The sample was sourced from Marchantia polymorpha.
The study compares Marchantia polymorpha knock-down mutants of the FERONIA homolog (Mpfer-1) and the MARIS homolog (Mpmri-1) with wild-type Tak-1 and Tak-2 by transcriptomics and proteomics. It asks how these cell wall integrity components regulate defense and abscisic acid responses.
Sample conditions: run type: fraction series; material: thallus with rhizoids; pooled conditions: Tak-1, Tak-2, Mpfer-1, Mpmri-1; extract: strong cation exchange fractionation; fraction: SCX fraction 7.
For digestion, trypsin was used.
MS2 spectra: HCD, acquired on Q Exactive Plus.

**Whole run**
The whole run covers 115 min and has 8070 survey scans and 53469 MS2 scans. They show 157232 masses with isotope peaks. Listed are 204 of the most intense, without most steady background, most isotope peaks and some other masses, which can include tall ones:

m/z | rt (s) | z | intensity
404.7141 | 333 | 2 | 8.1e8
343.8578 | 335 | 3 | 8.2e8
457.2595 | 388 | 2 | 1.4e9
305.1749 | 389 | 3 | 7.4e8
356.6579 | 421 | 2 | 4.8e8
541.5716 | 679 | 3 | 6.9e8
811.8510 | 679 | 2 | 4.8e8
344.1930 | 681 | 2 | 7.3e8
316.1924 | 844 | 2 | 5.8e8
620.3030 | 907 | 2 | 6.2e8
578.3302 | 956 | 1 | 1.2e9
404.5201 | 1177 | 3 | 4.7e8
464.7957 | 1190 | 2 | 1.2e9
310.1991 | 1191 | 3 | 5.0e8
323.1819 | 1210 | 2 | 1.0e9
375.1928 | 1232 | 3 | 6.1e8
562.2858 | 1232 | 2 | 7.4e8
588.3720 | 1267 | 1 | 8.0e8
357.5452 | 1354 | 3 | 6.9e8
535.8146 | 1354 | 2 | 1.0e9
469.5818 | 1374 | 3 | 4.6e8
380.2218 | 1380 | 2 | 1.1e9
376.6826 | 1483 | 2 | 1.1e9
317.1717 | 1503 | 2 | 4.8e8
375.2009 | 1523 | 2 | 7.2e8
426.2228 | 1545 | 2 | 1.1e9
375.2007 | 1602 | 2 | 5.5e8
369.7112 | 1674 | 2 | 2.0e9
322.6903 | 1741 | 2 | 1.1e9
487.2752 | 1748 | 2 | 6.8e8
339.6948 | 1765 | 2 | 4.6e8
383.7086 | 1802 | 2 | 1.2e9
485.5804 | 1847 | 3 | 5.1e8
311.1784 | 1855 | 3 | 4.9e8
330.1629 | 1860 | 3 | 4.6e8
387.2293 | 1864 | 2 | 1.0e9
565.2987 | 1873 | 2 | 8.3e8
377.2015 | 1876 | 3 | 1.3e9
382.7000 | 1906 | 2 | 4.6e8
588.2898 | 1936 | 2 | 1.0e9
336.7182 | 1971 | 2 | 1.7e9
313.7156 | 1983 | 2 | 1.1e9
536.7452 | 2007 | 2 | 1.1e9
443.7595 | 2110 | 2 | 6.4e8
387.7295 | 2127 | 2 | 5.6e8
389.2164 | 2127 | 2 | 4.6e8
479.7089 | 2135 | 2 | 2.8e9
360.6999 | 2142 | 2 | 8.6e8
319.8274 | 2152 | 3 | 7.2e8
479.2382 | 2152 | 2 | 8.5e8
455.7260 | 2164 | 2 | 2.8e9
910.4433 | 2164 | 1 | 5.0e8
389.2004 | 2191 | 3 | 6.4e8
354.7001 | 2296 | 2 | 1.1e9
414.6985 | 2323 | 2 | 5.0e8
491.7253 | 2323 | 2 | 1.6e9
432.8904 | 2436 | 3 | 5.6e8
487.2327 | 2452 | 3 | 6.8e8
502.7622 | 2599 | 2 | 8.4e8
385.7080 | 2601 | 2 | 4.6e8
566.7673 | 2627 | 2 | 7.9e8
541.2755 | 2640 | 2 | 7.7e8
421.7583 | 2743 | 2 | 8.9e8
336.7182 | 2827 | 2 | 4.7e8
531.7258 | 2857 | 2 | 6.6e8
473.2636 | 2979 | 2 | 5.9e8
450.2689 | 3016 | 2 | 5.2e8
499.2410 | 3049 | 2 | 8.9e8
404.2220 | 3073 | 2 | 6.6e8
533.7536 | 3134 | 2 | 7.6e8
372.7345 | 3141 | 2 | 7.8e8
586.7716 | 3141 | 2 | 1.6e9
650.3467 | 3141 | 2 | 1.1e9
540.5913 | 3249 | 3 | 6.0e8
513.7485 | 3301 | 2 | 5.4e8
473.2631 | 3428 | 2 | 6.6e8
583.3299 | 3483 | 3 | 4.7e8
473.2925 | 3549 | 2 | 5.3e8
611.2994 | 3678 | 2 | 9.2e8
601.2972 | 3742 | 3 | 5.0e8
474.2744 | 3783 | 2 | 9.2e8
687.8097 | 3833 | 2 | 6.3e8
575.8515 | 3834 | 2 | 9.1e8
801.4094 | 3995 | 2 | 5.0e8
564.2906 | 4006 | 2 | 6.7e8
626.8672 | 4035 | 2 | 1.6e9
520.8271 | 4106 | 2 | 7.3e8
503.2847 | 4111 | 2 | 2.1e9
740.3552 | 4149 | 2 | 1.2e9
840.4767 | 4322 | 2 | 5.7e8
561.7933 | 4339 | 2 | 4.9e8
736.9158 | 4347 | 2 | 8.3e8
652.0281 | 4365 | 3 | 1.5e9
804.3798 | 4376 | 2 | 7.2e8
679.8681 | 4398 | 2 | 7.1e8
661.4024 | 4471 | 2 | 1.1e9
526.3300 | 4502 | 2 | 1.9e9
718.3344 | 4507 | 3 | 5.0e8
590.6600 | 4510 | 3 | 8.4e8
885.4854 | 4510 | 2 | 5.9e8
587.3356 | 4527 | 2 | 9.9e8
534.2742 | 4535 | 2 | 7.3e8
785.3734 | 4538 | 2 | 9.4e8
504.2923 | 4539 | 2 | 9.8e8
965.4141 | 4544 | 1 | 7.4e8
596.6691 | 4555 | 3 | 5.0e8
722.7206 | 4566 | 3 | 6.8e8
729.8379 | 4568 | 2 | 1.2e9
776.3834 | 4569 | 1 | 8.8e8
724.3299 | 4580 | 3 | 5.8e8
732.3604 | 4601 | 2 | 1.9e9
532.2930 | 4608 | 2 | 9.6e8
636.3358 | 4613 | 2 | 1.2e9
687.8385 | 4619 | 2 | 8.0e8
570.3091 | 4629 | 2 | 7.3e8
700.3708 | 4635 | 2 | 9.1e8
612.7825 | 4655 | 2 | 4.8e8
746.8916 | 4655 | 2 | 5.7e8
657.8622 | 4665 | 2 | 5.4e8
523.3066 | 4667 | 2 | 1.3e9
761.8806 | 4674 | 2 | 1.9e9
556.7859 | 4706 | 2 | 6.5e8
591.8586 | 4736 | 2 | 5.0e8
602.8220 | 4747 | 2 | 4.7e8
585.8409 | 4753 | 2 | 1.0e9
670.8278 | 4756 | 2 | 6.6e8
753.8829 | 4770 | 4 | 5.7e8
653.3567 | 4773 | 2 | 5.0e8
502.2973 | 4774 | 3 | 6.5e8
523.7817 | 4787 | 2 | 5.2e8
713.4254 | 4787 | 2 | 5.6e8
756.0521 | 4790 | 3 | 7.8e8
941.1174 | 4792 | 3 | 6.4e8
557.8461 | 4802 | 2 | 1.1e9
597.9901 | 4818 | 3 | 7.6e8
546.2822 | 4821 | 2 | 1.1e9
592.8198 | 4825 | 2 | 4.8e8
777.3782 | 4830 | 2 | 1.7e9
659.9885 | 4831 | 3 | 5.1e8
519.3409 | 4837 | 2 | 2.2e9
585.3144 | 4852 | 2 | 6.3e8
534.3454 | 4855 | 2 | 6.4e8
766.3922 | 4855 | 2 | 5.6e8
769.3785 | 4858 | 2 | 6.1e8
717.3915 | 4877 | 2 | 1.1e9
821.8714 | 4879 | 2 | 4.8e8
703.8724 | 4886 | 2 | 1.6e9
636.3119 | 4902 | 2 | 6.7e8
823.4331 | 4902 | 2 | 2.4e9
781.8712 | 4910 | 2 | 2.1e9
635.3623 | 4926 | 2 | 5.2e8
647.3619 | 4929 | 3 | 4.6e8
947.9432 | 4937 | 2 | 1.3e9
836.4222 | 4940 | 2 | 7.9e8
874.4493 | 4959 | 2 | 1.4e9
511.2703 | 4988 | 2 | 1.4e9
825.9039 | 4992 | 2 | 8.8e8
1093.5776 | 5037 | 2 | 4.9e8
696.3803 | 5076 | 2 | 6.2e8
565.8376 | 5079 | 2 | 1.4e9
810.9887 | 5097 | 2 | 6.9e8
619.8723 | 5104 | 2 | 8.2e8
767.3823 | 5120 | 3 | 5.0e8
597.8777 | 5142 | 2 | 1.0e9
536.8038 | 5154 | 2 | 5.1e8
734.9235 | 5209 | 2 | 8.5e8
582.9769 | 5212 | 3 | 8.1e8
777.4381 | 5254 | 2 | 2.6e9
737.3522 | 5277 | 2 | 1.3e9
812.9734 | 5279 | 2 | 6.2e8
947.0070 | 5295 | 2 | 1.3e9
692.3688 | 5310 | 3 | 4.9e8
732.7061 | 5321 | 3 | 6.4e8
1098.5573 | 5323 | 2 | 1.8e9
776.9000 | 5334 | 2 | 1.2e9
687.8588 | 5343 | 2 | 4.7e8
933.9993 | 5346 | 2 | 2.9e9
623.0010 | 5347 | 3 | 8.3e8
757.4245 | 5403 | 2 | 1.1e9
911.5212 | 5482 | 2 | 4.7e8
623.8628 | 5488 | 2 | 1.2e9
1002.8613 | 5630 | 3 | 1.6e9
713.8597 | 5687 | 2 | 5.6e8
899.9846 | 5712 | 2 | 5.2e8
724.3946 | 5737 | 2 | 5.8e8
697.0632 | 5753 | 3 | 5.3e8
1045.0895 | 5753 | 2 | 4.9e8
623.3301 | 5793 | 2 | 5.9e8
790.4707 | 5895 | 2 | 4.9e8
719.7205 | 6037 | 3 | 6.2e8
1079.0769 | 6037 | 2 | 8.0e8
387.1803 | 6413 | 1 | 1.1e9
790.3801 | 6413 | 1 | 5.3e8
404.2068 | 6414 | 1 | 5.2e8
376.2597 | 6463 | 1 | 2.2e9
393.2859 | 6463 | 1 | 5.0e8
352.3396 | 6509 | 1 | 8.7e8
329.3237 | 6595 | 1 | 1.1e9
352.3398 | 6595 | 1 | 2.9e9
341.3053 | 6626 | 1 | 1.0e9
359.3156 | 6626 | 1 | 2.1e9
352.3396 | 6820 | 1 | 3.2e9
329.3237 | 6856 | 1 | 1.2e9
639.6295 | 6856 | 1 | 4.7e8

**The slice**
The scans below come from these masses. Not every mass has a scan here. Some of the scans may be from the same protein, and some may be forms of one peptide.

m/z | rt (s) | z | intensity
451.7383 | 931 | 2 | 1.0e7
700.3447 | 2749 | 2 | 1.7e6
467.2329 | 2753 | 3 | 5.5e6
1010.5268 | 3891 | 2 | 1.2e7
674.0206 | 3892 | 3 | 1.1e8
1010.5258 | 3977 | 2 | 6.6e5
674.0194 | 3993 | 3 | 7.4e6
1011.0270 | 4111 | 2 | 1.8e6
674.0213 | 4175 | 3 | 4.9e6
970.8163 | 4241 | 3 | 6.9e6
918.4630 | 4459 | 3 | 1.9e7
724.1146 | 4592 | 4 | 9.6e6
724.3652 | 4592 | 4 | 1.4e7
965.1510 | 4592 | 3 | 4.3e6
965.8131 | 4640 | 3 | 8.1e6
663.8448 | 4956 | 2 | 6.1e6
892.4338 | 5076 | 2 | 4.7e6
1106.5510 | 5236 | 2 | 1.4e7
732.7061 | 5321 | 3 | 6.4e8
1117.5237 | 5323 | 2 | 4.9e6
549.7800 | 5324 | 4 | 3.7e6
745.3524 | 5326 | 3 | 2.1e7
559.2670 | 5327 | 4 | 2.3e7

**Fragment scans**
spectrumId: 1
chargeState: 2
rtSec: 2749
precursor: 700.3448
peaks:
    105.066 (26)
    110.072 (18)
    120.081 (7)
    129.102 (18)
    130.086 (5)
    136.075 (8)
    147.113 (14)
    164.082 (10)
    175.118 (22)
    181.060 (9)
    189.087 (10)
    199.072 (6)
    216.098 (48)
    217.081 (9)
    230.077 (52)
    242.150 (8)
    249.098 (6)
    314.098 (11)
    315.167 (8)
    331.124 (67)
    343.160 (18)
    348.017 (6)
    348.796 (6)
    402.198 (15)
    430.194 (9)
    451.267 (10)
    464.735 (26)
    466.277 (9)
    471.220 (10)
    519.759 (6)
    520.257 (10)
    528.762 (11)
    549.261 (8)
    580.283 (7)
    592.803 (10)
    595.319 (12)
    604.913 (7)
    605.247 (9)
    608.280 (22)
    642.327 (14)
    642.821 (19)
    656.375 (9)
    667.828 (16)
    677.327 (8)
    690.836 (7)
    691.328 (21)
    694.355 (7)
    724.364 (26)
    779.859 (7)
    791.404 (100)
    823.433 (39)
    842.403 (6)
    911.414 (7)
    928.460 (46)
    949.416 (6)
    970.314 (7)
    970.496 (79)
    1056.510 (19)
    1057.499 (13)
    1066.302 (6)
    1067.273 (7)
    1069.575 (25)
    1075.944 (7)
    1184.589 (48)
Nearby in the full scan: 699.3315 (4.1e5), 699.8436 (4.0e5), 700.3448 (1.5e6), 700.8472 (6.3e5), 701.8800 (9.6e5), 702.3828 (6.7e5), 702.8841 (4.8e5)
Matches:
#1 SQDVFVEEYRK | 99%
Source protein: Rieske domain-containing protein (AXG93_1333s1100, A0A176WP47)
Peak identities: {"Imm-F": 120.08, "y1-H2O": 129.10, "y1-NH3": 130.09, "Imm-Y": 136.08, "y1": 147.11, "b2-NH3": 199.07, "b2": 216.10, "b3-NH3": 314.10, "b3": 331.12, "internal QDV": 343.16, "a4": 402.20, "b4": 430.19, "y3": 466.28, "y9^2+": 592.80, "y4": 595.32, "y5": 724.36, "y6": 823.43, "y7": 970.50, "y8": 1069.58, "y9": 1184.59}

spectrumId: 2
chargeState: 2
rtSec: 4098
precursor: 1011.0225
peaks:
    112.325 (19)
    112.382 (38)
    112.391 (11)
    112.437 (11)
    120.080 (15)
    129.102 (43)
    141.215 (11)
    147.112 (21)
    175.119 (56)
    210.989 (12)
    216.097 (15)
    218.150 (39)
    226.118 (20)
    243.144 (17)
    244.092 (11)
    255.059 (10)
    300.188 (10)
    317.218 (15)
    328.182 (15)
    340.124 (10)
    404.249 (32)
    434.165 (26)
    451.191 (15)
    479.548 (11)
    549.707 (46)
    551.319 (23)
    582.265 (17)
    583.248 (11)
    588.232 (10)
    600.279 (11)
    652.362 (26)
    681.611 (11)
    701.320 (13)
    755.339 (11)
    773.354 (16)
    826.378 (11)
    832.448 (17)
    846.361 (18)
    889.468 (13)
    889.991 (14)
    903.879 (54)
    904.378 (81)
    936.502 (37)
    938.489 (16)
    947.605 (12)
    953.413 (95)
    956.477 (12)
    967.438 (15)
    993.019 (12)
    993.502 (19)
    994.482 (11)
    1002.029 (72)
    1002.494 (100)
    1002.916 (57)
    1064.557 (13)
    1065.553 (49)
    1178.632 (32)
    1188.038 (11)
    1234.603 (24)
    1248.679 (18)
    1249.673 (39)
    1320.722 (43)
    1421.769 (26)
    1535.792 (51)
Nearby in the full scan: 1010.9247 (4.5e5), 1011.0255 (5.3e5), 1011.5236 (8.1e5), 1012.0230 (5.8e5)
Matches:
#1 ENNKNTAALQ(deam)GNITFSVAK | 95%
Source protein: 33 kDa subunit of oxygen evolving system of photosystem II (AXG93_4295s1910, A0A176WD99)
Peak identities: {"Imm-F": 120.08, "y1-H2O": 129.10, "y1": 147.11, "a2": 216.10, "y2": 218.15, "internal NK": 243.14, "b2": 244.09, "y3-NH3": 300.19, "y3": 317.22, "b3-H2O": 340.12, "y4": 404.25, "y5": 551.32, "b5-H2O": 582.27, "b5-NH3": 583.25, "b5": 600.28, "y6": 652.36, "b6": 701.32, "b7-NH3": 755.34, "b8-NH3": 826.38, "y16^2+": 832.45, "y17^2+": 889.47, "y9": 936.50, "b9": 956.48, "precursor-H2O^2+": 1002.03, "precursor-NH3^2+": 1002.49, "y10": 1065.55, "y11": 1178.63, "y12": 1249.67, "y13": 1320.72, "y14": 1421.77, "y15": 1535.79}

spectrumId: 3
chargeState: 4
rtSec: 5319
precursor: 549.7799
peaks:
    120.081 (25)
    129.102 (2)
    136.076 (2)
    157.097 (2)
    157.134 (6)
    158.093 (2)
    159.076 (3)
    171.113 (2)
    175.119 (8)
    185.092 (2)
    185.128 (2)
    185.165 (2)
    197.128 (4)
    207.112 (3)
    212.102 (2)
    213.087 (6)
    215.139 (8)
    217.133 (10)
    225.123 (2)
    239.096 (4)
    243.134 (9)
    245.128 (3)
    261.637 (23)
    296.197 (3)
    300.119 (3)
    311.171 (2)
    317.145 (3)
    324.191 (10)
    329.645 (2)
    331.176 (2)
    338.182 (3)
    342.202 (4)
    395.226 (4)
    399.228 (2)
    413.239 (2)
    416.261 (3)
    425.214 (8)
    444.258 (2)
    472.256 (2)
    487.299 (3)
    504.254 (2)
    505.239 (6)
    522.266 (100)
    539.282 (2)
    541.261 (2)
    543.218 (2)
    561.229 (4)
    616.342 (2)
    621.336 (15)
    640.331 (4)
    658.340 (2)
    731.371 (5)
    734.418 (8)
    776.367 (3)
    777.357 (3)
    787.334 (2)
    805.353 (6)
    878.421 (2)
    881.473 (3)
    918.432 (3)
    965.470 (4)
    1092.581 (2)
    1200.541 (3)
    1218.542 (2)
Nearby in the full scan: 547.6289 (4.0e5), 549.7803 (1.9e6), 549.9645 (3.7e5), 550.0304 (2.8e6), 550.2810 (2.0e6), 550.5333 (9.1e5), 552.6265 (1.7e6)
Matches:
#1 ELVASGTPDSFGGPFLVPSYR | 99%
Source protein: 33 kDa subunit of oxygen evolving system of photosystem II (AXG93_4295s1910, A0A176WD99)
Peak identities: {"Imm-F": 120.08, "Imm-Y": 136.08, "internal PS-CO": 157.10, "y1-NH3": 158.09, "internal AS": 159.08, "internal VA": 171.11, "y1": 175.12, "internal PS": 185.09, "internal VP": 197.13, "internal GGP": 212.10, "internal PD": 213.09, "a2": 215.14, "internal PF-CO": 217.13, "b2-H2O": 225.12, "b2": 243.13, "internal PF": 245.13, "y4^2+": 261.64, "internal PDS": 300.12, "y5^2+": 311.17, "internal ASGT": 317.15, "b3-H2O": 324.19, "y2": 338.18, "b3": 342.20, "b4-H2O": 395.23, "b4": 413.24, "y3": 425.21, "y4-H2O": 504.25, "y4-NH3": 505.24, "y4": 522.27, "b6-H2O": 539.28, "internal PDSFGG": 561.23, "y5": 621.34, "b7-H2O": 640.33, "b7": 658.34, "y6": 734.42, "y10": 1092.58, "b13-H2O": 1200.54}

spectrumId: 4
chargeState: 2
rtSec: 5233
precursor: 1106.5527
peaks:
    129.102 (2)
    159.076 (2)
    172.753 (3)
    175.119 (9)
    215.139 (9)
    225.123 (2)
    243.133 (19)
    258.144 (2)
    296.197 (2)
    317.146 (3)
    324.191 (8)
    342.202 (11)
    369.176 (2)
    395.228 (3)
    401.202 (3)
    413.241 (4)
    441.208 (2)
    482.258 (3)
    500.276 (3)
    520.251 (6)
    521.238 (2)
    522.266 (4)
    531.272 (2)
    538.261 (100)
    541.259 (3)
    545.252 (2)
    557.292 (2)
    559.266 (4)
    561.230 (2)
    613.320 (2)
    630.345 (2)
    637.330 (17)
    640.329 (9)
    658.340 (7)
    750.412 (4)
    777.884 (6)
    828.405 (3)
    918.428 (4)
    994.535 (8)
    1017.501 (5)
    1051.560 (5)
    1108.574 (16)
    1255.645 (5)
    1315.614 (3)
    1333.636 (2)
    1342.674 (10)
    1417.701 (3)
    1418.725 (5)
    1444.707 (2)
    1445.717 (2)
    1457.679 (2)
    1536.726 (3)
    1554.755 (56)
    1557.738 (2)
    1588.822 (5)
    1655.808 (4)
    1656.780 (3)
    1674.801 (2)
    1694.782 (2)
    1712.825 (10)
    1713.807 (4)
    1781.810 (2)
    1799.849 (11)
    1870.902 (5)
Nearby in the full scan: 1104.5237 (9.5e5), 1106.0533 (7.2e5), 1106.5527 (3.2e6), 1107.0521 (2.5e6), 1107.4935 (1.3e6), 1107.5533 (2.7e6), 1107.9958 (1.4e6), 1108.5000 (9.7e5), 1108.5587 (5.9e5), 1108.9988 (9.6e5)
Matches:
#1 ELVASGTPDSFGGPFLVP(ox)SYR | 45%
#2 something else | 55%
Source protein: 33 kDa subunit of oxygen evolving system of photosystem II (AXG93_4295s1910, A0A176WD99), if the peptide is right
Peak identities: {"internal AS": 159.08, "y1": 175.12, "a2": 215.14, "b2-H2O": 225.12, "b2": 243.13, "internal VAS": 258.14, "internal ASGT": 317.15, "b3-H2O": 324.19, "b3": 342.20, "b4-H2O": 395.23, "b4": 413.24, "b5-H2O": 482.26, "y4-H2O": 520.25, "y4-NH3": 521.24, "y4": 538.26, "b6": 557.29, "internal PDSFGG": 561.23, "a7": 630.35, "y5": 637.33, "b7-H2O": 640.33, "b7": 658.34, "y6": 750.41, "y14^2+": 777.88, "y15^2+": 828.41, "y8": 994.54, "y9": 1051.56, "y10": 1108.57, "y11": 1255.65, "b14": 1315.61, "y12": 1342.67, "y14": 1554.76, "y15": 1655.81, "y16": 1712.83, "y17": 1799.85, "y18": 1870.90}

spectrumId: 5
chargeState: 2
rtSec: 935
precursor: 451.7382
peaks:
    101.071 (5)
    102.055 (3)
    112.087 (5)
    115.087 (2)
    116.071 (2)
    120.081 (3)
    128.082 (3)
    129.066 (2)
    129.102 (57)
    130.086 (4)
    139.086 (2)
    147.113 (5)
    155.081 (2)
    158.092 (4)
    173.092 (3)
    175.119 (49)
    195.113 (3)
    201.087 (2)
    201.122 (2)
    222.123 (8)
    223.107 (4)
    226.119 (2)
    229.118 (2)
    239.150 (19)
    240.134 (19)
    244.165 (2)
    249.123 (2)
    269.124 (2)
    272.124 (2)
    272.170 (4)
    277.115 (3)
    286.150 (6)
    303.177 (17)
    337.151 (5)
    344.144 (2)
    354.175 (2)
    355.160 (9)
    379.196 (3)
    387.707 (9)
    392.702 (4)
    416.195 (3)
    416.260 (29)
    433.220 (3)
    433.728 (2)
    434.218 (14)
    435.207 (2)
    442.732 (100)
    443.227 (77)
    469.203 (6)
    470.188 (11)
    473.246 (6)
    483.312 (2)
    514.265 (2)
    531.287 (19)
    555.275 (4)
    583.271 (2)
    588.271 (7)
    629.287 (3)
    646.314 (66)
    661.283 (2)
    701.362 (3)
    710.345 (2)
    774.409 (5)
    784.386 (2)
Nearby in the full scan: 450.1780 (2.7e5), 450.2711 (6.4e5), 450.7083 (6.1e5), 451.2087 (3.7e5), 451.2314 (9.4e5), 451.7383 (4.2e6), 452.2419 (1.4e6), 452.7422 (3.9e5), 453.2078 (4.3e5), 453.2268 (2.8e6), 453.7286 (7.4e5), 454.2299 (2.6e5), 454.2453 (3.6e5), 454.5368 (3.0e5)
Matches: none found

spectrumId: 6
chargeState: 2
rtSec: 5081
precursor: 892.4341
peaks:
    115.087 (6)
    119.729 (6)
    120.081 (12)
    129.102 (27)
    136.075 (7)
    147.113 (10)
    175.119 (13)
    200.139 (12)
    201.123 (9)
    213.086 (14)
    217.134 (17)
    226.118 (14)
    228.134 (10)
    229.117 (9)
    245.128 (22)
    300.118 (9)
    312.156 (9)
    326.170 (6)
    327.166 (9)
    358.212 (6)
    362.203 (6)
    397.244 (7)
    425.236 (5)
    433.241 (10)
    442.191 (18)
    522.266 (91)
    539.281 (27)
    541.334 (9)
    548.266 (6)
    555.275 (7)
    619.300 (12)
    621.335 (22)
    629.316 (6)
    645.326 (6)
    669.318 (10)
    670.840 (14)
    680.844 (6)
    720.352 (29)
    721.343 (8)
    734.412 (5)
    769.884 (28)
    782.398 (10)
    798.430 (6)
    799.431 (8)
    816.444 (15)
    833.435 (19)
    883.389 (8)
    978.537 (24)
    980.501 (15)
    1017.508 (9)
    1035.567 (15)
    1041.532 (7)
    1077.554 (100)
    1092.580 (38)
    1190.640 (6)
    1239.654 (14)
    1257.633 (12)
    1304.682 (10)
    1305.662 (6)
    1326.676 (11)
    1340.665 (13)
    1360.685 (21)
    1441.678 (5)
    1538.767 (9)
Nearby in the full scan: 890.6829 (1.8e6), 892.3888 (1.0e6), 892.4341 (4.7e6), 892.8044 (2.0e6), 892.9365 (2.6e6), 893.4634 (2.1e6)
Against scan 3, this peptide measures about 412.24 Da lighter. Recurring here: scan 3's y1, y4, y5, y6 and y10.
Matches:
#1 SGTPDSFGGPFLVPSYR | 99%
Source protein: 33 kDa subunit of oxygen evolving system of photosystem II (AXG93_4295s1910, A0A176WD99)
Peak identities: {"Imm-F": 120.08, "Imm-Y": 136.08, "y1": 175.12, "internal PDS": 300.12, "internal PFL": 358.21, "internal LVPS": 397.24, "y4": 522.27, "y5": 621.34, "y6": 734.41, "y14^2+": 769.88, "y8": 978.54, "y9": 1035.57, "y10": 1092.58, "y11": 1239.65, "y12": 1326.68, "y14": 1538.77}

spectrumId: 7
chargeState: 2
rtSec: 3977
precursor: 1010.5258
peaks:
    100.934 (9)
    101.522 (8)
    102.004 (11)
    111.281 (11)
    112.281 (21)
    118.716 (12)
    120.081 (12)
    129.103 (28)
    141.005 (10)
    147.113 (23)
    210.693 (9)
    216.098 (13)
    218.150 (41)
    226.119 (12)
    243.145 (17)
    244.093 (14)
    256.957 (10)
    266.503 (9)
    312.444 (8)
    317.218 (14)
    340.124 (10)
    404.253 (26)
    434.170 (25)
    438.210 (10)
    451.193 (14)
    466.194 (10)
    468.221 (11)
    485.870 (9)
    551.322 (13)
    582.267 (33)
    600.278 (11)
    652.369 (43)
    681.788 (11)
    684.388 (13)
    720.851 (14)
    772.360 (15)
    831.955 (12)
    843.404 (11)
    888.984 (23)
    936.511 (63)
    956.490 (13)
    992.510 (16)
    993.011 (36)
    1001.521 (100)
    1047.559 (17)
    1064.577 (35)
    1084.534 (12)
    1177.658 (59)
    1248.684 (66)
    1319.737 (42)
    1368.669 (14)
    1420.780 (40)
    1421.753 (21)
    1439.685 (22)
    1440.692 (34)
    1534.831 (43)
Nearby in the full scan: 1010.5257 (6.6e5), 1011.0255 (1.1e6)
Against scan 2, this peptide measures about 0.99 Da lighter. The peaks in common include that scan's b9, y1, y2, y3, y4, y5, y6 and y9. Shifted by that mass: that scan's y10 to 1064.58, y11 to 1177.66, y12 to 1248.68, y13 to 1319.74, y14 to 1420.78.
Matches:
#1 ENNKNTAALQGNITFSVAK | 99%
Source protein: 33 kDa subunit of oxygen evolving system of photosystem II (AXG93_4295s1910, A0A176WD99)
Peak identities: {"Imm-F": 120.08, "y1-H2O": 129.10, "y1": 147.11, "a2": 216.10, "y2": 218.15, "internal NK": 243.15, "b2": 244.09, "y3": 317.22, "b3-H2O": 340.12, "y4": 404.25, "b4-H2O": 468.22, "y5": 551.32, "b5-H2O": 582.27, "b5": 600.28, "y6": 652.37, "b7": 772.36, "y16^2+": 831.96, "b8": 843.40, "y17^2+": 888.98, "y9": 936.51, "b9": 956.49, "precursor-H2O^2+": 1001.52, "y10-NH3": 1047.56, "y10": 1064.58, "b10": 1084.53, "y11": 1177.66, "y12": 1248.68, "y13": 1319.74, "b13": 1368.67, "y14": 1420.78, "y15": 1534.83}

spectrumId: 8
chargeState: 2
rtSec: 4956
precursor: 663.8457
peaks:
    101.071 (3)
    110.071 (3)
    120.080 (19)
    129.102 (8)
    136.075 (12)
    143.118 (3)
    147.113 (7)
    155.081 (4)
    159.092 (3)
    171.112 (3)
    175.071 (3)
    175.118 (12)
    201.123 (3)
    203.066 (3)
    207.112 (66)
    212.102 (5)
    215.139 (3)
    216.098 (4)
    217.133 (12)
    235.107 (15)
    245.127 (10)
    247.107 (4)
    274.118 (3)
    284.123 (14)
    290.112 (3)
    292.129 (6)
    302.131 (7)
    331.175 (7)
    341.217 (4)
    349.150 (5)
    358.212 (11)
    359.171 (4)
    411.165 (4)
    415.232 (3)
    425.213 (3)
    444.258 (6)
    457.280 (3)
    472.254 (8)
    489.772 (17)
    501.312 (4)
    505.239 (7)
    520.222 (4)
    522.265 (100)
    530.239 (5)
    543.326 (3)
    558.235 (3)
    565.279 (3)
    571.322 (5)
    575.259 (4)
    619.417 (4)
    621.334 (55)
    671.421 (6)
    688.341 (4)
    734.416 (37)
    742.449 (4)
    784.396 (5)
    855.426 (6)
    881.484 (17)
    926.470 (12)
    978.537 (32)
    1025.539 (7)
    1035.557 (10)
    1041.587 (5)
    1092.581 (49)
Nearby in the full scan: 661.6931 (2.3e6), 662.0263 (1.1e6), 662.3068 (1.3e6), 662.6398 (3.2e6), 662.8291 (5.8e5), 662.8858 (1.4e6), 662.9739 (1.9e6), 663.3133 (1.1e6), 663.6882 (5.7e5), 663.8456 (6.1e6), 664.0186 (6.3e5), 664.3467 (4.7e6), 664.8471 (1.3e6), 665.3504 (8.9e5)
Compared with scan 6, this peptide measures about 457.18 Da lighter. Shared peaks include scan 6's y1, y4, y5, y6, y8, y9 and y10.
Matches:
#1 SFGGPFLVPSYR | 99%
Source protein: 33 kDa subunit of oxygen evolving system of photosystem II (AXG93_4295s1910, A0A176WD99)
Peak identities: {"Imm-F": 120.08, "Imm-Y": 136.08, "internal GP": 155.08, "y1": 175.12, "a2": 207.11, "internal GGP": 212.10, "internal PF-CO": 217.13, "b2": 235.11, "internal PF": 245.13, "b3-H2O": 274.12, "b3": 292.13, "b4": 349.15, "internal PFL": 358.21, "internal FGGP": 359.17, "internal GPFL": 415.23, "y3": 425.21, "internal PFLV": 457.28, "y8^2+": 489.77, "y4-NH3": 505.24, "y4": 522.27, "b6-H2O": 575.26, "y5": 621.33, "b7-H2O": 688.34, "y6": 734.42, "y7": 881.48, "y8": 978.54, "y9": 1035.56, "y10": 1092.58}

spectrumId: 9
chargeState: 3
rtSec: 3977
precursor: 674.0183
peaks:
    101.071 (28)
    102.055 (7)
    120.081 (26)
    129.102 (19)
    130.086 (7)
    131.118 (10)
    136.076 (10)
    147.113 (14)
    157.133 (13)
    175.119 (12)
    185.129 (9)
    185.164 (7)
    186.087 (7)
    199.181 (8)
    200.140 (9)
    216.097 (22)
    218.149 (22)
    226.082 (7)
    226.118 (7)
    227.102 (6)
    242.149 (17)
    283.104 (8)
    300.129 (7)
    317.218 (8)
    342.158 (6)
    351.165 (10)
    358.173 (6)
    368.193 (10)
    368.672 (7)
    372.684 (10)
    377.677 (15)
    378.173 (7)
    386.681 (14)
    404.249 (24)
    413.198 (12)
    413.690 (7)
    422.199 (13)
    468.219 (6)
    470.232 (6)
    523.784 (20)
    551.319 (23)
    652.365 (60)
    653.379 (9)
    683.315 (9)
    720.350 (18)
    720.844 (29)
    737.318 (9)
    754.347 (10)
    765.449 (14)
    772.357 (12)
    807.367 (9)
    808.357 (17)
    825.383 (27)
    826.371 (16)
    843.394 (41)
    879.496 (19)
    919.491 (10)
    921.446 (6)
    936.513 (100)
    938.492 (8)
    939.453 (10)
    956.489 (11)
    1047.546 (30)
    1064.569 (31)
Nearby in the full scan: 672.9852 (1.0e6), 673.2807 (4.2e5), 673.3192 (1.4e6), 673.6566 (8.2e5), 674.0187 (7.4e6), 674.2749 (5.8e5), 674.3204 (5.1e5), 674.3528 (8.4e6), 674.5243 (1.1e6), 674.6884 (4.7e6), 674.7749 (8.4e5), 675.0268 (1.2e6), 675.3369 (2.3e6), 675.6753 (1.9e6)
Same neutral mass as scan 7, at another charge and at about the same time. Recurring here: scan 7's y1, y2, y3, y4, y5, y6, y9 and y10.
Matches:
#1 ENNKNTAALQGNITFSVAK | 99%
Source protein: 33 kDa subunit of oxygen evolving system of photosystem II (AXG93_4295s1910, A0A176WD99)
Peak identities: {"Imm-Q": 101.07, "a1": 102.06, "Imm-F": 120.08, "y1-H2O": 129.10, "y1-NH3": 130.09, "y1": 147.11, "internal AL-CO": 157.13, "internal AL": 185.13, "internal QG": 186.09, "y2-H2O": 200.14, "a2": 216.10, "y2": 218.15, "b2-H2O": 226.08, "internal LQ": 242.15, "internal QGN": 300.13, "y3": 317.22, "b6-H2O^2+": 342.16, "b6^2+": 351.17, "internal NTAA": 358.17, "b7-H2O^2+": 377.68, "b7^2+": 386.68, "y4": 404.25, "b8-H2O^2+": 413.20, "b8-NH3^2+": 413.69, "b8^2+": 422.20, "b4-H2O": 468.22, "b9-NH3^2+": 470.23, "y10-H2O^2+": 523.78, "y5": 551.32, "y6": 652.37, "b6-H2O": 683.32, "b7-H2O": 754.35, "y7": 765.45, "b7": 772.36, "b8-H2O": 825.38, "b8-NH3": 826.37, "b8": 843.39, "y8": 879.50, "y9-NH3": 919.49, "y9": 936.51, "b9-NH3": 939.45, "y10-NH3": 1047.55, "y10": 1064.57}

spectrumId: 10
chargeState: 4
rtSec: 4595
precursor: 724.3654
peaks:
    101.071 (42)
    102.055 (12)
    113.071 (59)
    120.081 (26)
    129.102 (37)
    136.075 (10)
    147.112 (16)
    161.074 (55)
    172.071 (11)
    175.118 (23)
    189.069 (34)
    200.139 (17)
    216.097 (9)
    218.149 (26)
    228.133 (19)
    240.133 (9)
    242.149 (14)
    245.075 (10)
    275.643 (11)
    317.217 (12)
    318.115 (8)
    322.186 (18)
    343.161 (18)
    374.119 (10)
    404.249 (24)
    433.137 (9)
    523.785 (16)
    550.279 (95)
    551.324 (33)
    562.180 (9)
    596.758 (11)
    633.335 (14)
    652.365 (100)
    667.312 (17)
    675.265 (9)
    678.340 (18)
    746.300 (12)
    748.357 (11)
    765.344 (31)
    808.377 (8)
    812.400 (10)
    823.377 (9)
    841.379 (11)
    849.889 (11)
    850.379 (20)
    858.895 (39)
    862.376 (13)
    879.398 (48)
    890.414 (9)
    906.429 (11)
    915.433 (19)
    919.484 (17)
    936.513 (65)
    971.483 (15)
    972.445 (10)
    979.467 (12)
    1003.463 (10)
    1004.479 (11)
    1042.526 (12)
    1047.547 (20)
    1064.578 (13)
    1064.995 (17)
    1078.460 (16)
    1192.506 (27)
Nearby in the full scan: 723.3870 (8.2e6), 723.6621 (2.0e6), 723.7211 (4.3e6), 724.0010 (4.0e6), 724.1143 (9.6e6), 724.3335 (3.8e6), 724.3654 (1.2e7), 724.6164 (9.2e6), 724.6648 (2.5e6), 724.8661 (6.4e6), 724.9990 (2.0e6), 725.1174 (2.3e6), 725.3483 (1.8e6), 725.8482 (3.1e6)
Matches:
#1 GMEDELAKENNKNTAALQGNITFSVAK at M+1 | 99%
Source protein: 33 kDa subunit of oxygen evolving system of photosystem II (AXG93_4295s1910, A0A176WD99)
Peak identities: {"Imm-Q": 101.07, "Imm-E": 102.06, "Imm-F": 120.08, "y1-H2O": 129.10, "y1": 147.11, "a2": 161.07, "internal GN": 172.07, "b2": 189.07, "y2-H2O": 200.14, "internal NT": 216.10, "y2": 218.15, "internal NI": 228.13, "internal LQ": 242.15, "internal ED": 245.08, "y3": 317.22, "b3": 318.12, "internal EDE": 374.12, "y4": 404.25, "b4": 433.14, "y10-H2O^2+": 523.79, "b5": 562.18, "y6": 652.37, "b6": 675.27, "b7": 746.30, "b15^2+": 823.38, "b16-H2O^2+": 849.89, "b16-NH3^2+": 850.38, "b16^2+": 858.90, "b17-H2O^2+": 906.43, "b17^2+": 915.43, "y9-NH3": 919.48, "y9": 936.51, "b18^2+": 979.47, "y10-NH3": 1047.55, "y10": 1064.58, "b20^2+": 1065.00}

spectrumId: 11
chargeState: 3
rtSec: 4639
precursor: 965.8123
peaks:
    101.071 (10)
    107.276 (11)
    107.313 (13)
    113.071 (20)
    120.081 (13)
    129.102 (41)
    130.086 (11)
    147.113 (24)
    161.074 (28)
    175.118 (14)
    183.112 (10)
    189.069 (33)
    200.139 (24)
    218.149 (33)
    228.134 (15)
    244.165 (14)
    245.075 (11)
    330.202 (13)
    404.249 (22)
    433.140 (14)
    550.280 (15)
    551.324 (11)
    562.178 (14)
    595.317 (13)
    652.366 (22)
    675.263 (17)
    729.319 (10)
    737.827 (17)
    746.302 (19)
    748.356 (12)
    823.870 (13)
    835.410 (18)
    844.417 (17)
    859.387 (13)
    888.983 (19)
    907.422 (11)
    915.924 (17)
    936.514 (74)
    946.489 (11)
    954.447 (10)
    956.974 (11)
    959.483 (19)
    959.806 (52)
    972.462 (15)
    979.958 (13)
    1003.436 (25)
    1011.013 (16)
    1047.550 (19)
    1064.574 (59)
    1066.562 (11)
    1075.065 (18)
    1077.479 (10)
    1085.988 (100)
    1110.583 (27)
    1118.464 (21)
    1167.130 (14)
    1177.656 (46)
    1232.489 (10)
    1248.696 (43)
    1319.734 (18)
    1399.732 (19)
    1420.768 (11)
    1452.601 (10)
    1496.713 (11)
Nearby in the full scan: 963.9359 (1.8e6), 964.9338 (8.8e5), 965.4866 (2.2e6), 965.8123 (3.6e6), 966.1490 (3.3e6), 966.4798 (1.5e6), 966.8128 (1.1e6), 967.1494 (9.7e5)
Matches:
#1 GMEDELAKEN(deam)NKNTAALQGNITFSVAK at M+1 | 90%
Source protein: 33 kDa subunit of oxygen evolving system of photosystem II (AXG93_4295s1910, A0A176WD99)
Peak identities: {"Imm-Q": 101.07, "Imm-F": 120.08, "y1-H2O": 129.10, "y1-NH3": 130.09, "y1": 147.11, "a2": 161.07, "b2": 189.07, "y2-H2O": 200.14, "y2": 218.15, "internal NI": 228.13, "internal ED": 245.08, "y4": 404.25, "b4": 433.14, "y5": 551.32, "b5": 562.18, "y6": 652.37, "b6": 675.26, "b13-NH3^2+": 729.32, "b13^2+": 737.83, "b7": 746.30, "b15^2+": 823.87, "b16^2+": 859.39, "y17^2+": 888.98, "b17-NH3^2+": 907.42, "b17^2+": 915.92, "y9": 936.51, "y18^2+": 946.49, "precursor-H2O^3+": 959.48, "precursor-NH3^3+": 959.81, "b18^2+": 979.96, "b9": 1003.44, "y19^2+": 1011.01, "y10-NH3": 1047.55, "y10": 1064.57, "y20-NH3^2+": 1066.56, "y20^2+": 1075.07, "y21^2+": 1110.58, "b10": 1118.46, "y22^2+": 1167.13, "y11": 1177.66, "y12": 1248.70, "y13": 1319.73, "y14": 1420.77}

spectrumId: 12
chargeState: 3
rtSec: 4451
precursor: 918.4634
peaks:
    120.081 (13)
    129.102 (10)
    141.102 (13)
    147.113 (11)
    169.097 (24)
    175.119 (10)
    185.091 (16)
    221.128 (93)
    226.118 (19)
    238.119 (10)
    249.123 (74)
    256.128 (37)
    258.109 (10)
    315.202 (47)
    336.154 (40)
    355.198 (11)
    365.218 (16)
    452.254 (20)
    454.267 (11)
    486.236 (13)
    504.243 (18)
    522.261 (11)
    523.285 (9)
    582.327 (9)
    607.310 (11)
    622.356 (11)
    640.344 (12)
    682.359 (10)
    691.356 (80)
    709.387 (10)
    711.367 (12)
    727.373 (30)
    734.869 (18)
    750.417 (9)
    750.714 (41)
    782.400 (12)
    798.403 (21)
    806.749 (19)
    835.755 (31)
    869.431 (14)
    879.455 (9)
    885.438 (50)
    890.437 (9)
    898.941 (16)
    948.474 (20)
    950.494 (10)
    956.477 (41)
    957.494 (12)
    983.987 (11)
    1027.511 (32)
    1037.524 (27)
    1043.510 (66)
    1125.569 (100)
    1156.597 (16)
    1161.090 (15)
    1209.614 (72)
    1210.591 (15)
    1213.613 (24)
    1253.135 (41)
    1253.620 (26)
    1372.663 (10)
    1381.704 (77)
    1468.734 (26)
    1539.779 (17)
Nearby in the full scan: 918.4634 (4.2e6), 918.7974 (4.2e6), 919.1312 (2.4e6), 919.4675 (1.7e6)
Matches:
#1 TFSPAPVSAVQEASPAGLSASASSTHPAK | 99%
Source protein: Rieske domain-containing protein (AXG93_1333s1100, A0A176WP47)
Peak identities: {"Imm-F": 120.08, "y1-H2O": 129.10, "internal PA-CO": 141.10, "y1": 147.11, "internal PA": 169.10, "internal SP": 185.09, "a2": 221.13, "internal PAG": 226.12, "internal SPA-H2O": 238.12, "b2": 249.12, "internal SPA": 256.13, "internal QE": 258.11, "y3": 315.20, "b3": 336.15, "internal APVS": 355.20, "internal PAPV": 365.22, "internal PVSAV": 454.27, "b5-H2O": 486.24, "b5": 504.24, "y11^2+": 522.26, "internal PAPVSA": 523.29, "internal PVSAVQ": 582.33, "y13^2+": 607.31, "y6": 640.34, "b7-H2O": 682.36, "y15^2+": 691.36, "y7": 727.37, "y16^2+": 734.87, "y8": 798.40, "y26^3+": 806.75, "y27^3+": 835.76, "y9": 885.44, "y19-NH3^2+": 890.44, "y19^2+": 898.94, "y20^2+": 948.47, "y10": 956.48, "b10": 957.49, "y21^2+": 983.99, "y22^2+": 1027.51, "y11": 1043.51, "y24^2+": 1125.57, "y12": 1156.60, "y25^2+": 1161.09, "y26^2+": 1209.61, "y13": 1213.61, "y27^2+": 1253.14, "b14": 1372.66, "y15": 1381.70, "y16": 1468.73, "y17": 1539.78}

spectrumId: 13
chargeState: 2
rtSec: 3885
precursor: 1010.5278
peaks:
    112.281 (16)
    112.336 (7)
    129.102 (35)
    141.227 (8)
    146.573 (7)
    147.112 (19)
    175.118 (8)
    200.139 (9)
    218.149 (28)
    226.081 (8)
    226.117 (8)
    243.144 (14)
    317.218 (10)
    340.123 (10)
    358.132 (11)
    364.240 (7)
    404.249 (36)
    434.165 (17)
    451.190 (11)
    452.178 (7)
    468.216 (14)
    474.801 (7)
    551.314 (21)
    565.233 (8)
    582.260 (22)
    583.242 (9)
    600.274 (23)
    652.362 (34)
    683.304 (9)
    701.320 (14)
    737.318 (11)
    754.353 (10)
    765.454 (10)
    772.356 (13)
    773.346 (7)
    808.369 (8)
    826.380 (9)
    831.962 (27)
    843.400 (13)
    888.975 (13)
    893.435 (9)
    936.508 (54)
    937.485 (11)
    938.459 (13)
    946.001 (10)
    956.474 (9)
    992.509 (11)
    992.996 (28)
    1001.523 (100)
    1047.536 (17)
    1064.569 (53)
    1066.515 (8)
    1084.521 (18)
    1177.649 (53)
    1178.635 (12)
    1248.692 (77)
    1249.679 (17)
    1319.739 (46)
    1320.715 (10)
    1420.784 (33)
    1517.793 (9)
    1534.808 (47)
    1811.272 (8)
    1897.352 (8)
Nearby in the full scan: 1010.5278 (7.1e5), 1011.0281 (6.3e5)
Same precursor as scan 7, but 2 min earlier. The peaks in common include that scan's y10, y11, y12, y13, y14, y15, y16^2+ and y17^2+.
Matches:
#1 ENNKNTAALQGNITFSVAK | 99%
Source protein: 33 kDa subunit of oxygen evolving system of photosystem II (AXG93_4295s1910, A0A176WD99)
Peak identities: {"y1-H2O": 129.10, "y1": 147.11, "y2-H2O": 200.14, "y2": 218.15, "b2-H2O": 226.08, "internal NK": 243.14, "y3": 317.22, "b3-H2O": 340.12, "b3": 358.13, "y4": 404.25, "b4-H2O": 468.22, "y5": 551.31, "b5-H2O": 582.26, "b5-NH3": 583.24, "b5": 600.27, "y6": 652.36, "b6-H2O": 683.30, "b6": 701.32, "b7-H2O": 754.35, "y7": 765.45, "b7": 772.36, "b8-NH3": 826.38, "y16^2+": 831.96, "b8": 843.40, "y17^2+": 888.98, "b17-NH3^2+": 893.44, "y9": 936.51, "b18^2+": 937.49, "b9-H2O": 938.46, "y18^2+": 946.00, "b9": 956.47, "precursor-H2O^2+": 1001.52, "y10-NH3": 1047.54, "y10": 1064.57, "b10-H2O": 1066.52, "b10": 1084.52, "y11": 1177.65, "y12": 1248.69, "y13": 1319.74, "y14": 1420.78, "y15-NH3": 1517.79, "y15": 1534.81}

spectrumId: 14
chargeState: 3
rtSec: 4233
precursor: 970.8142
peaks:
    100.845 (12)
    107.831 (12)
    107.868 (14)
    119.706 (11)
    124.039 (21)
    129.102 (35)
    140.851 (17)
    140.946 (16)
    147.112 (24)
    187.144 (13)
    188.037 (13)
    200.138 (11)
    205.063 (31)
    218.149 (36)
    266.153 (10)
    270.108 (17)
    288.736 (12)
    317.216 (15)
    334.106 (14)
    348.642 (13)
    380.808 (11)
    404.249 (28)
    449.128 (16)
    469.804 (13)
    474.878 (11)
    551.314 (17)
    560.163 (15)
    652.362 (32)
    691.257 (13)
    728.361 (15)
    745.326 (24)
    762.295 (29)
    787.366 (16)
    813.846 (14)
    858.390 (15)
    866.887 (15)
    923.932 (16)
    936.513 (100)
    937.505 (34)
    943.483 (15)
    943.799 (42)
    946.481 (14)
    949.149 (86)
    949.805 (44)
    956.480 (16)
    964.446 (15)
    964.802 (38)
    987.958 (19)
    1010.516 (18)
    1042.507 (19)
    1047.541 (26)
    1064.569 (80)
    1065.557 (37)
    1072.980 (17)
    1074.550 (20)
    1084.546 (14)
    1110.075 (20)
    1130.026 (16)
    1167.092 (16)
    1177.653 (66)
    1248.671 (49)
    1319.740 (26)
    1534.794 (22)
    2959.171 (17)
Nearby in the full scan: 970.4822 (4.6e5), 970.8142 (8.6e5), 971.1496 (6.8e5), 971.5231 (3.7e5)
Matches:
#1 GM(ox)EDELAKENNKNTAALQGNITFSVAK at M+1 | 99%
Source protein: 33 kDa subunit of oxygen evolving system of photosystem II (AXG93_4295s1910, A0A176WD99)
Peak identities: {"y1-H2O": 129.10, "y1": 147.11, "y2-H2O": 200.14, "b2": 205.06, "y2": 218.15, "b3-CH4SO": 270.11, "y3": 317.22, "b3": 334.11, "y4": 404.25, "b4": 449.13, "y5": 551.31, "b5-H2O": 560.16, "y6": 652.36, "b6": 691.26, "b13^2+": 745.33, "b7": 762.30, "b16-NH3^2+": 858.39, "b16^2+": 866.89, "y9": 936.51, "precursor-CH4SO^3+": 949.15, "precursor-NH3^3+": 964.80, "y19^2+": 1010.52, "y10-NH3": 1047.54, "y10": 1064.57, "y20-H2O^2+": 1065.56, "b20^2+": 1072.98, "y20^2+": 1074.55, "y21^2+": 1110.08, "y11": 1177.65, "y12": 1248.67, "y13": 1319.74, "y15": 1534.79}

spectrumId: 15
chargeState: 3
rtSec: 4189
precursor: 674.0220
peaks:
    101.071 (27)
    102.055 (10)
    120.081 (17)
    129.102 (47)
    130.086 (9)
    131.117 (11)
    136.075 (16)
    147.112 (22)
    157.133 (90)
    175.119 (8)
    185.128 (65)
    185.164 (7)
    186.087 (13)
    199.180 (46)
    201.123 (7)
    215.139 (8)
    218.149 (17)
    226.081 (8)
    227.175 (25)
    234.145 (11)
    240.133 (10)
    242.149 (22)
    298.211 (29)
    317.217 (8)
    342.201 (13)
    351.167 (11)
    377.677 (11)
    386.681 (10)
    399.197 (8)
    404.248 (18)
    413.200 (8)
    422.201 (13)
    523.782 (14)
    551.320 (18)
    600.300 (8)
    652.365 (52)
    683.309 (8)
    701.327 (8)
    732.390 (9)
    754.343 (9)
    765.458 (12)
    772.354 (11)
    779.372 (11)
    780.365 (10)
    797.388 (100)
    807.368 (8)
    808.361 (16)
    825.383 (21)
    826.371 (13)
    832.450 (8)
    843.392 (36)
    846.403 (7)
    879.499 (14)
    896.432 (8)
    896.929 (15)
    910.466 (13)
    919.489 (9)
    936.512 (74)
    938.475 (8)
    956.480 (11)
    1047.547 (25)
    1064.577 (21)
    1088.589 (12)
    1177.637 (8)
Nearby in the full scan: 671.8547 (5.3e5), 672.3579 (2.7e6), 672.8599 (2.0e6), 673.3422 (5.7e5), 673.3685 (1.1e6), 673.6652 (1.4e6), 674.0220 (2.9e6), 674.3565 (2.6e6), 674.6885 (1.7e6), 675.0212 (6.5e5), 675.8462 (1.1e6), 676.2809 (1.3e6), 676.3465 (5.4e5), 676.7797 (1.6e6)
The same neutral mass as scan 13, in a different charge state, but 5 min later. Shared peaks include that scan's y3, y4, y5, y6, y7, y9, y10 and y11.
Matches:
#1 ENNKNTAALQGNITFSVAK | 99%
Source protein: 33 kDa subunit of oxygen evolving system of photosystem II (AXG93_4295s1910, A0A176WD99)
Peak identities: {"Imm-Q": 101.07, "a1": 102.06, "Imm-F": 120.08, "y1-H2O": 129.10, "y1-NH3": 130.09, "y1": 147.11, "internal AL-CO": 157.13, "internal AL": 185.13, "internal QG": 186.09, "y2-NH3": 201.12, "internal IT": 215.14, "y2": 218.15, "b2-H2O": 226.08, "internal LQ": 242.15, "y3": 317.22, "b6^2+": 351.17, "b7-H2O^2+": 377.68, "b7^2+": 386.68, "y4": 404.25, "b8-H2O^2+": 413.20, "b8^2+": 422.20, "y10-H2O^2+": 523.78, "y5": 551.32, "y6": 652.37, "b6-H2O": 683.31, "b6": 701.33, "b7-H2O": 754.34, "y7": 765.46, "b7": 772.35, "b8-H2O": 825.38, "b8-NH3": 826.37, "b8": 843.39, "y8": 879.50, "y9-NH3": 919.49, "y9": 936.51, "b9-H2O": 938.48, "b9": 956.48, "y10-NH3": 1047.55, "y10": 1064.58, "y11": 1177.64}

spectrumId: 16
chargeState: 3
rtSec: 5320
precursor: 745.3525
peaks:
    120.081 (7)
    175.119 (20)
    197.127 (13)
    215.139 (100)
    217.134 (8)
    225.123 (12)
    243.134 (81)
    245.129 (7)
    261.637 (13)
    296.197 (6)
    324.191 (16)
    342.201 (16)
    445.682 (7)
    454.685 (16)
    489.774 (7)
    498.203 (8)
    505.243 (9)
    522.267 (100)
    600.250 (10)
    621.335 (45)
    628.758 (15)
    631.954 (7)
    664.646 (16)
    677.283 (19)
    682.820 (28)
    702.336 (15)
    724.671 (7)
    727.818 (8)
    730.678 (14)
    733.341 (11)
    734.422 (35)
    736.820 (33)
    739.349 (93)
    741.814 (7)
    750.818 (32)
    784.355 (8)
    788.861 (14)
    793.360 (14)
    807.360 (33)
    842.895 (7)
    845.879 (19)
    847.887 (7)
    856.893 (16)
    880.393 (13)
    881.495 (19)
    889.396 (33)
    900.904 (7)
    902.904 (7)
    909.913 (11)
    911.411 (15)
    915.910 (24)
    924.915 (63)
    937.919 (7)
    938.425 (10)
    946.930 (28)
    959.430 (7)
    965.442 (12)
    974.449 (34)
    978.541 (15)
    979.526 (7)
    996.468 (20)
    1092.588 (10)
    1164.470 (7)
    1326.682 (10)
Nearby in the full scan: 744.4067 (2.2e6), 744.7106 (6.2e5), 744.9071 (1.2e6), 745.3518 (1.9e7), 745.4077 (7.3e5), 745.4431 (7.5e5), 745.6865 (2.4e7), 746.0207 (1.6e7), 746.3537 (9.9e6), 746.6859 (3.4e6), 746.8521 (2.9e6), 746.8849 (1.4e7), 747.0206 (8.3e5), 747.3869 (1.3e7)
Against scan 3, this peptide measures about 37.95 Da heavier. Recurring here: scan 3's b2, b3, y1, y4, y4^2+, y5, y6 and y10.
Matches:
#1 ELVASGTPDSFGGPFLVPSYR with a calcium ion in place of two protons (+37.947 Da) (unlocalised) | 90%
Source protein: 33 kDa subunit of oxygen evolving system of photosystem II (AXG93_4295s1910, A0A176WD99)
Peak identities: {"Imm-F": 120.08, "y1": 175.12, "internal VP": 197.13, "a2": 215.14, "internal PF-CO": 217.13, "b2-H2O": 225.12, "b2": 243.13, "internal PF": 245.13, "y4^2+": 261.64, "b3-H2O": 324.19, "b3": 342.20, "y8^2+": 489.77, "y4-NH3": 505.24, "y4": 522.27, "y5": 621.34, "y19^3+": 664.65, "y20^3+": 702.34, "y6": 734.42, "precursor-H2O^3+": 739.35, "y14^2+": 788.86, "y7": 881.50, "y17-NH3^2+": 902.90, "y17^2+": 911.41, "y18-H2O^2+": 937.92, "y18-NH3^2+": 938.43, "y18^2+": 946.93, "y8": 978.54, "y19^2+": 996.47, "y10": 1092.59, "y12": 1326.68}

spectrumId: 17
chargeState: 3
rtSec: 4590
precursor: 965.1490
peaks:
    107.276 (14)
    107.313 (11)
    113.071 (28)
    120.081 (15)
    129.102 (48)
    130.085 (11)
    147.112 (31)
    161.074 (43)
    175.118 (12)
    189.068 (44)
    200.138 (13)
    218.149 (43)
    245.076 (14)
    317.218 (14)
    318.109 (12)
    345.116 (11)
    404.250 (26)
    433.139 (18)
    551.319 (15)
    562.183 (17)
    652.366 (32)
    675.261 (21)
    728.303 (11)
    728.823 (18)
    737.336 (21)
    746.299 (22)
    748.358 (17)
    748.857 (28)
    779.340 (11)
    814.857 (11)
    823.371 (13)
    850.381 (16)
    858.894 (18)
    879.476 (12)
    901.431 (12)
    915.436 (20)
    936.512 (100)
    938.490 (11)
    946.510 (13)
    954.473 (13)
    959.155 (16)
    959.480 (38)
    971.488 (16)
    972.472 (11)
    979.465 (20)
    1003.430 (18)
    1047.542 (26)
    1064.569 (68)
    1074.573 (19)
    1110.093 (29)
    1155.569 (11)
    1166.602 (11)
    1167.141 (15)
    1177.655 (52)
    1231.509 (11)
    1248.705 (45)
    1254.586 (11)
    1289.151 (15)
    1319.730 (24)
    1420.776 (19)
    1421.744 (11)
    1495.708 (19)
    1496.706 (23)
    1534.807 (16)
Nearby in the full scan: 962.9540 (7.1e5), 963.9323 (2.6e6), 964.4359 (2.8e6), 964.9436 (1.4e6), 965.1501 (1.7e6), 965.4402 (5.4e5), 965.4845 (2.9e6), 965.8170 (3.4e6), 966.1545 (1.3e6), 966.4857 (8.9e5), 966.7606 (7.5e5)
Against scan 15, the neutral mass is about 873.38 Da heavier. Recurring here: that scan's y2, y3, y4, y5, y6, y9, y10 and y11. Shifted by that mass, divided by the ion's charge: scan 15's b7^2+ to 823.37 (b15^2+ here), b8^2+ to 858.89 (b16^2+ here).
Matches:
#1 GMEDELAKENNKNTAALQGNITFSVAK | 99%
Source protein: 33 kDa subunit of oxygen evolving system of photosystem II (AXG93_4295s1910, A0A176WD99)
Peak identities: {"Imm-F": 120.08, "y1-H2O": 129.10, "y1-NH3": 130.09, "y1": 147.11, "a2": 161.07, "b2": 189.07, "y2-H2O": 200.14, "y2": 218.15, "internal ED": 245.08, "y3": 317.22, "b3": 318.11, "y4": 404.25, "b4": 433.14, "y5": 551.32, "b5": 562.18, "y6": 652.37, "b6": 675.26, "b13-NH3^2+": 728.82, "b13^2+": 737.34, "b7": 746.30, "b14-NH3^2+": 779.34, "b15-NH3^2+": 814.86, "b15^2+": 823.37, "b16-NH3^2+": 850.38, "b16^2+": 858.89, "b17^2+": 915.44, "y9": 936.51, "precursor-H2O^3+": 959.16, "precursor-NH3^3+": 959.48, "b18^2+": 979.47, "b9": 1003.43, "y10-NH3": 1047.54, "y10": 1064.57, "y20^2+": 1074.57, "y21^2+": 1110.09, "y11": 1177.66, "b11": 1231.51, "y12": 1248.71, "y13": 1319.73, "y14": 1420.78, "y15": 1534.81}

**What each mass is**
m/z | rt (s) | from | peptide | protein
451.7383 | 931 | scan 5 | not assigned | -
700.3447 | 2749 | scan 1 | SQDVFVEEYRK | Rieske domain-containing protein (A0A176WP47)
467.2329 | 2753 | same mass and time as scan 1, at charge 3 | SQDVFVEEYRK | Rieske domain-containing protein (A0A176WP47)
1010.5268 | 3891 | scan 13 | ENNKNTAALQGNITFSVAK | 33 kDa subunit of oxygen evolving system of photosystem II (A0A176WD99)
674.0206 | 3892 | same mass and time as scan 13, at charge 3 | ENNKNTAALQGNITFSVAK | 33 kDa subunit of oxygen evolving system of photosystem II (A0A176WD99)
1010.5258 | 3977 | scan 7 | ENNKNTAALQGNITFSVAK | 33 kDa subunit of oxygen evolving system of photosystem II (A0A176WD99)
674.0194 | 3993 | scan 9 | ENNKNTAALQGNITFSVAK | 33 kDa subunit of oxygen evolving system of photosystem II (A0A176WD99)
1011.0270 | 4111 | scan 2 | ENNKNTAALQ(deam)GNITFSVAK | 33 kDa subunit of oxygen evolving system of photosystem II (A0A176WD99)
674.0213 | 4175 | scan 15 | ENNKNTAALQGNITFSVAK | 33 kDa subunit of oxygen evolving system of photosystem II (A0A176WD99)
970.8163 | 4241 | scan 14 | GM(ox)EDELAKENNKNTAALQGNITFSVAK at M+1 | 33 kDa subunit of oxygen evolving system of photosystem II (A0A176WD99)
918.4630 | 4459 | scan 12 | TFSPAPVSAVQEASPAGLSASASSTHPAK | Rieske domain-containing protein (A0A176WP47)
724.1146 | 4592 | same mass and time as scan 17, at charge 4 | GMEDELAKENNKNTAALQGNITFSVAK | 33 kDa subunit of oxygen evolving system of photosystem II (A0A176WD99)
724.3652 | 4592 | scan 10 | GMEDELAKENNKNTAALQGNITFSVAK at M+1 | 33 kDa subunit of oxygen evolving system of photosystem II (A0A176WD99)
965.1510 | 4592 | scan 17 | GMEDELAKENNKNTAALQGNITFSVAK | 33 kDa subunit of oxygen evolving system of photosystem II (A0A176WD99)
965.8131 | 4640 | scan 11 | GMEDELAKEN(deam)NKNTAALQGNITFSVAK at M+1 | 33 kDa subunit of oxygen evolving system of photosystem II (A0A176WD99)
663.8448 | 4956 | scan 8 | SFGGPFLVPSYR | 33 kDa subunit of oxygen evolving system of photosystem II (A0A176WD99)
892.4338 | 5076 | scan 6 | SGTPDSFGGPFLVPSYR | 33 kDa subunit of oxygen evolving system of photosystem II (A0A176WD99)
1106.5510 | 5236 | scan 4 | ELVASGTPDSFGGPFLVP(ox)SYR (only a guess) | 33 kDa subunit of oxygen evolving system of photosystem II (A0A176WD99), if the peptide is right
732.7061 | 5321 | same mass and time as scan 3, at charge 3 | ELVASGTPDSFGGPFLVPSYR | 33 kDa subunit of oxygen evolving system of photosystem II (A0A176WD99)
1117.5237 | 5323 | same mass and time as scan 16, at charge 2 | ELVASGTPDSFGGPFLVPSYR, carrying a calcium ion in place of two protons (+37.947 Da) at an undetermined site | 33 kDa subunit of oxygen evolving system of photosystem II (A0A176WD99)
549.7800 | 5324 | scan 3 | ELVASGTPDSFGGPFLVPSYR | 33 kDa subunit of oxygen evolving system of photosystem II (A0A176WD99)
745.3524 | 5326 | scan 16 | ELVASGTPDSFGGPFLVPSYR with a calcium ion in place of two protons (+37.947 Da) (unlocalised) | 33 kDa subunit of oxygen evolving system of photosystem II (A0A176WD99)
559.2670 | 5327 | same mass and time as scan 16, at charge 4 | ELVASGTPDSFGGPFLVPSYR plus a calcium ion in place of two protons (+37.947 Da), site not determined | 33 kDa subunit of oxygen evolving system of photosystem II (A0A176WD99)

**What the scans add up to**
- Scans 1 and 12: 2 peptides of Rieske domain-containing protein (AXG93_1333s1100, A0A176WP47). These scans cover residues 432-442 and 459-487 of its 582 residues.
- Scans 2, 3, 6, 7, 8, 9, 10, 11, 13, 14, 15, 16 and 17: 5 peptides of 33 kDa subunit of oxygen evolving system of photosystem II (AXG93_4295s1910, A0A176WD99). These scans cover residues 214-234 and 262-288 of its 329 residues. Scan 4 may belong here too.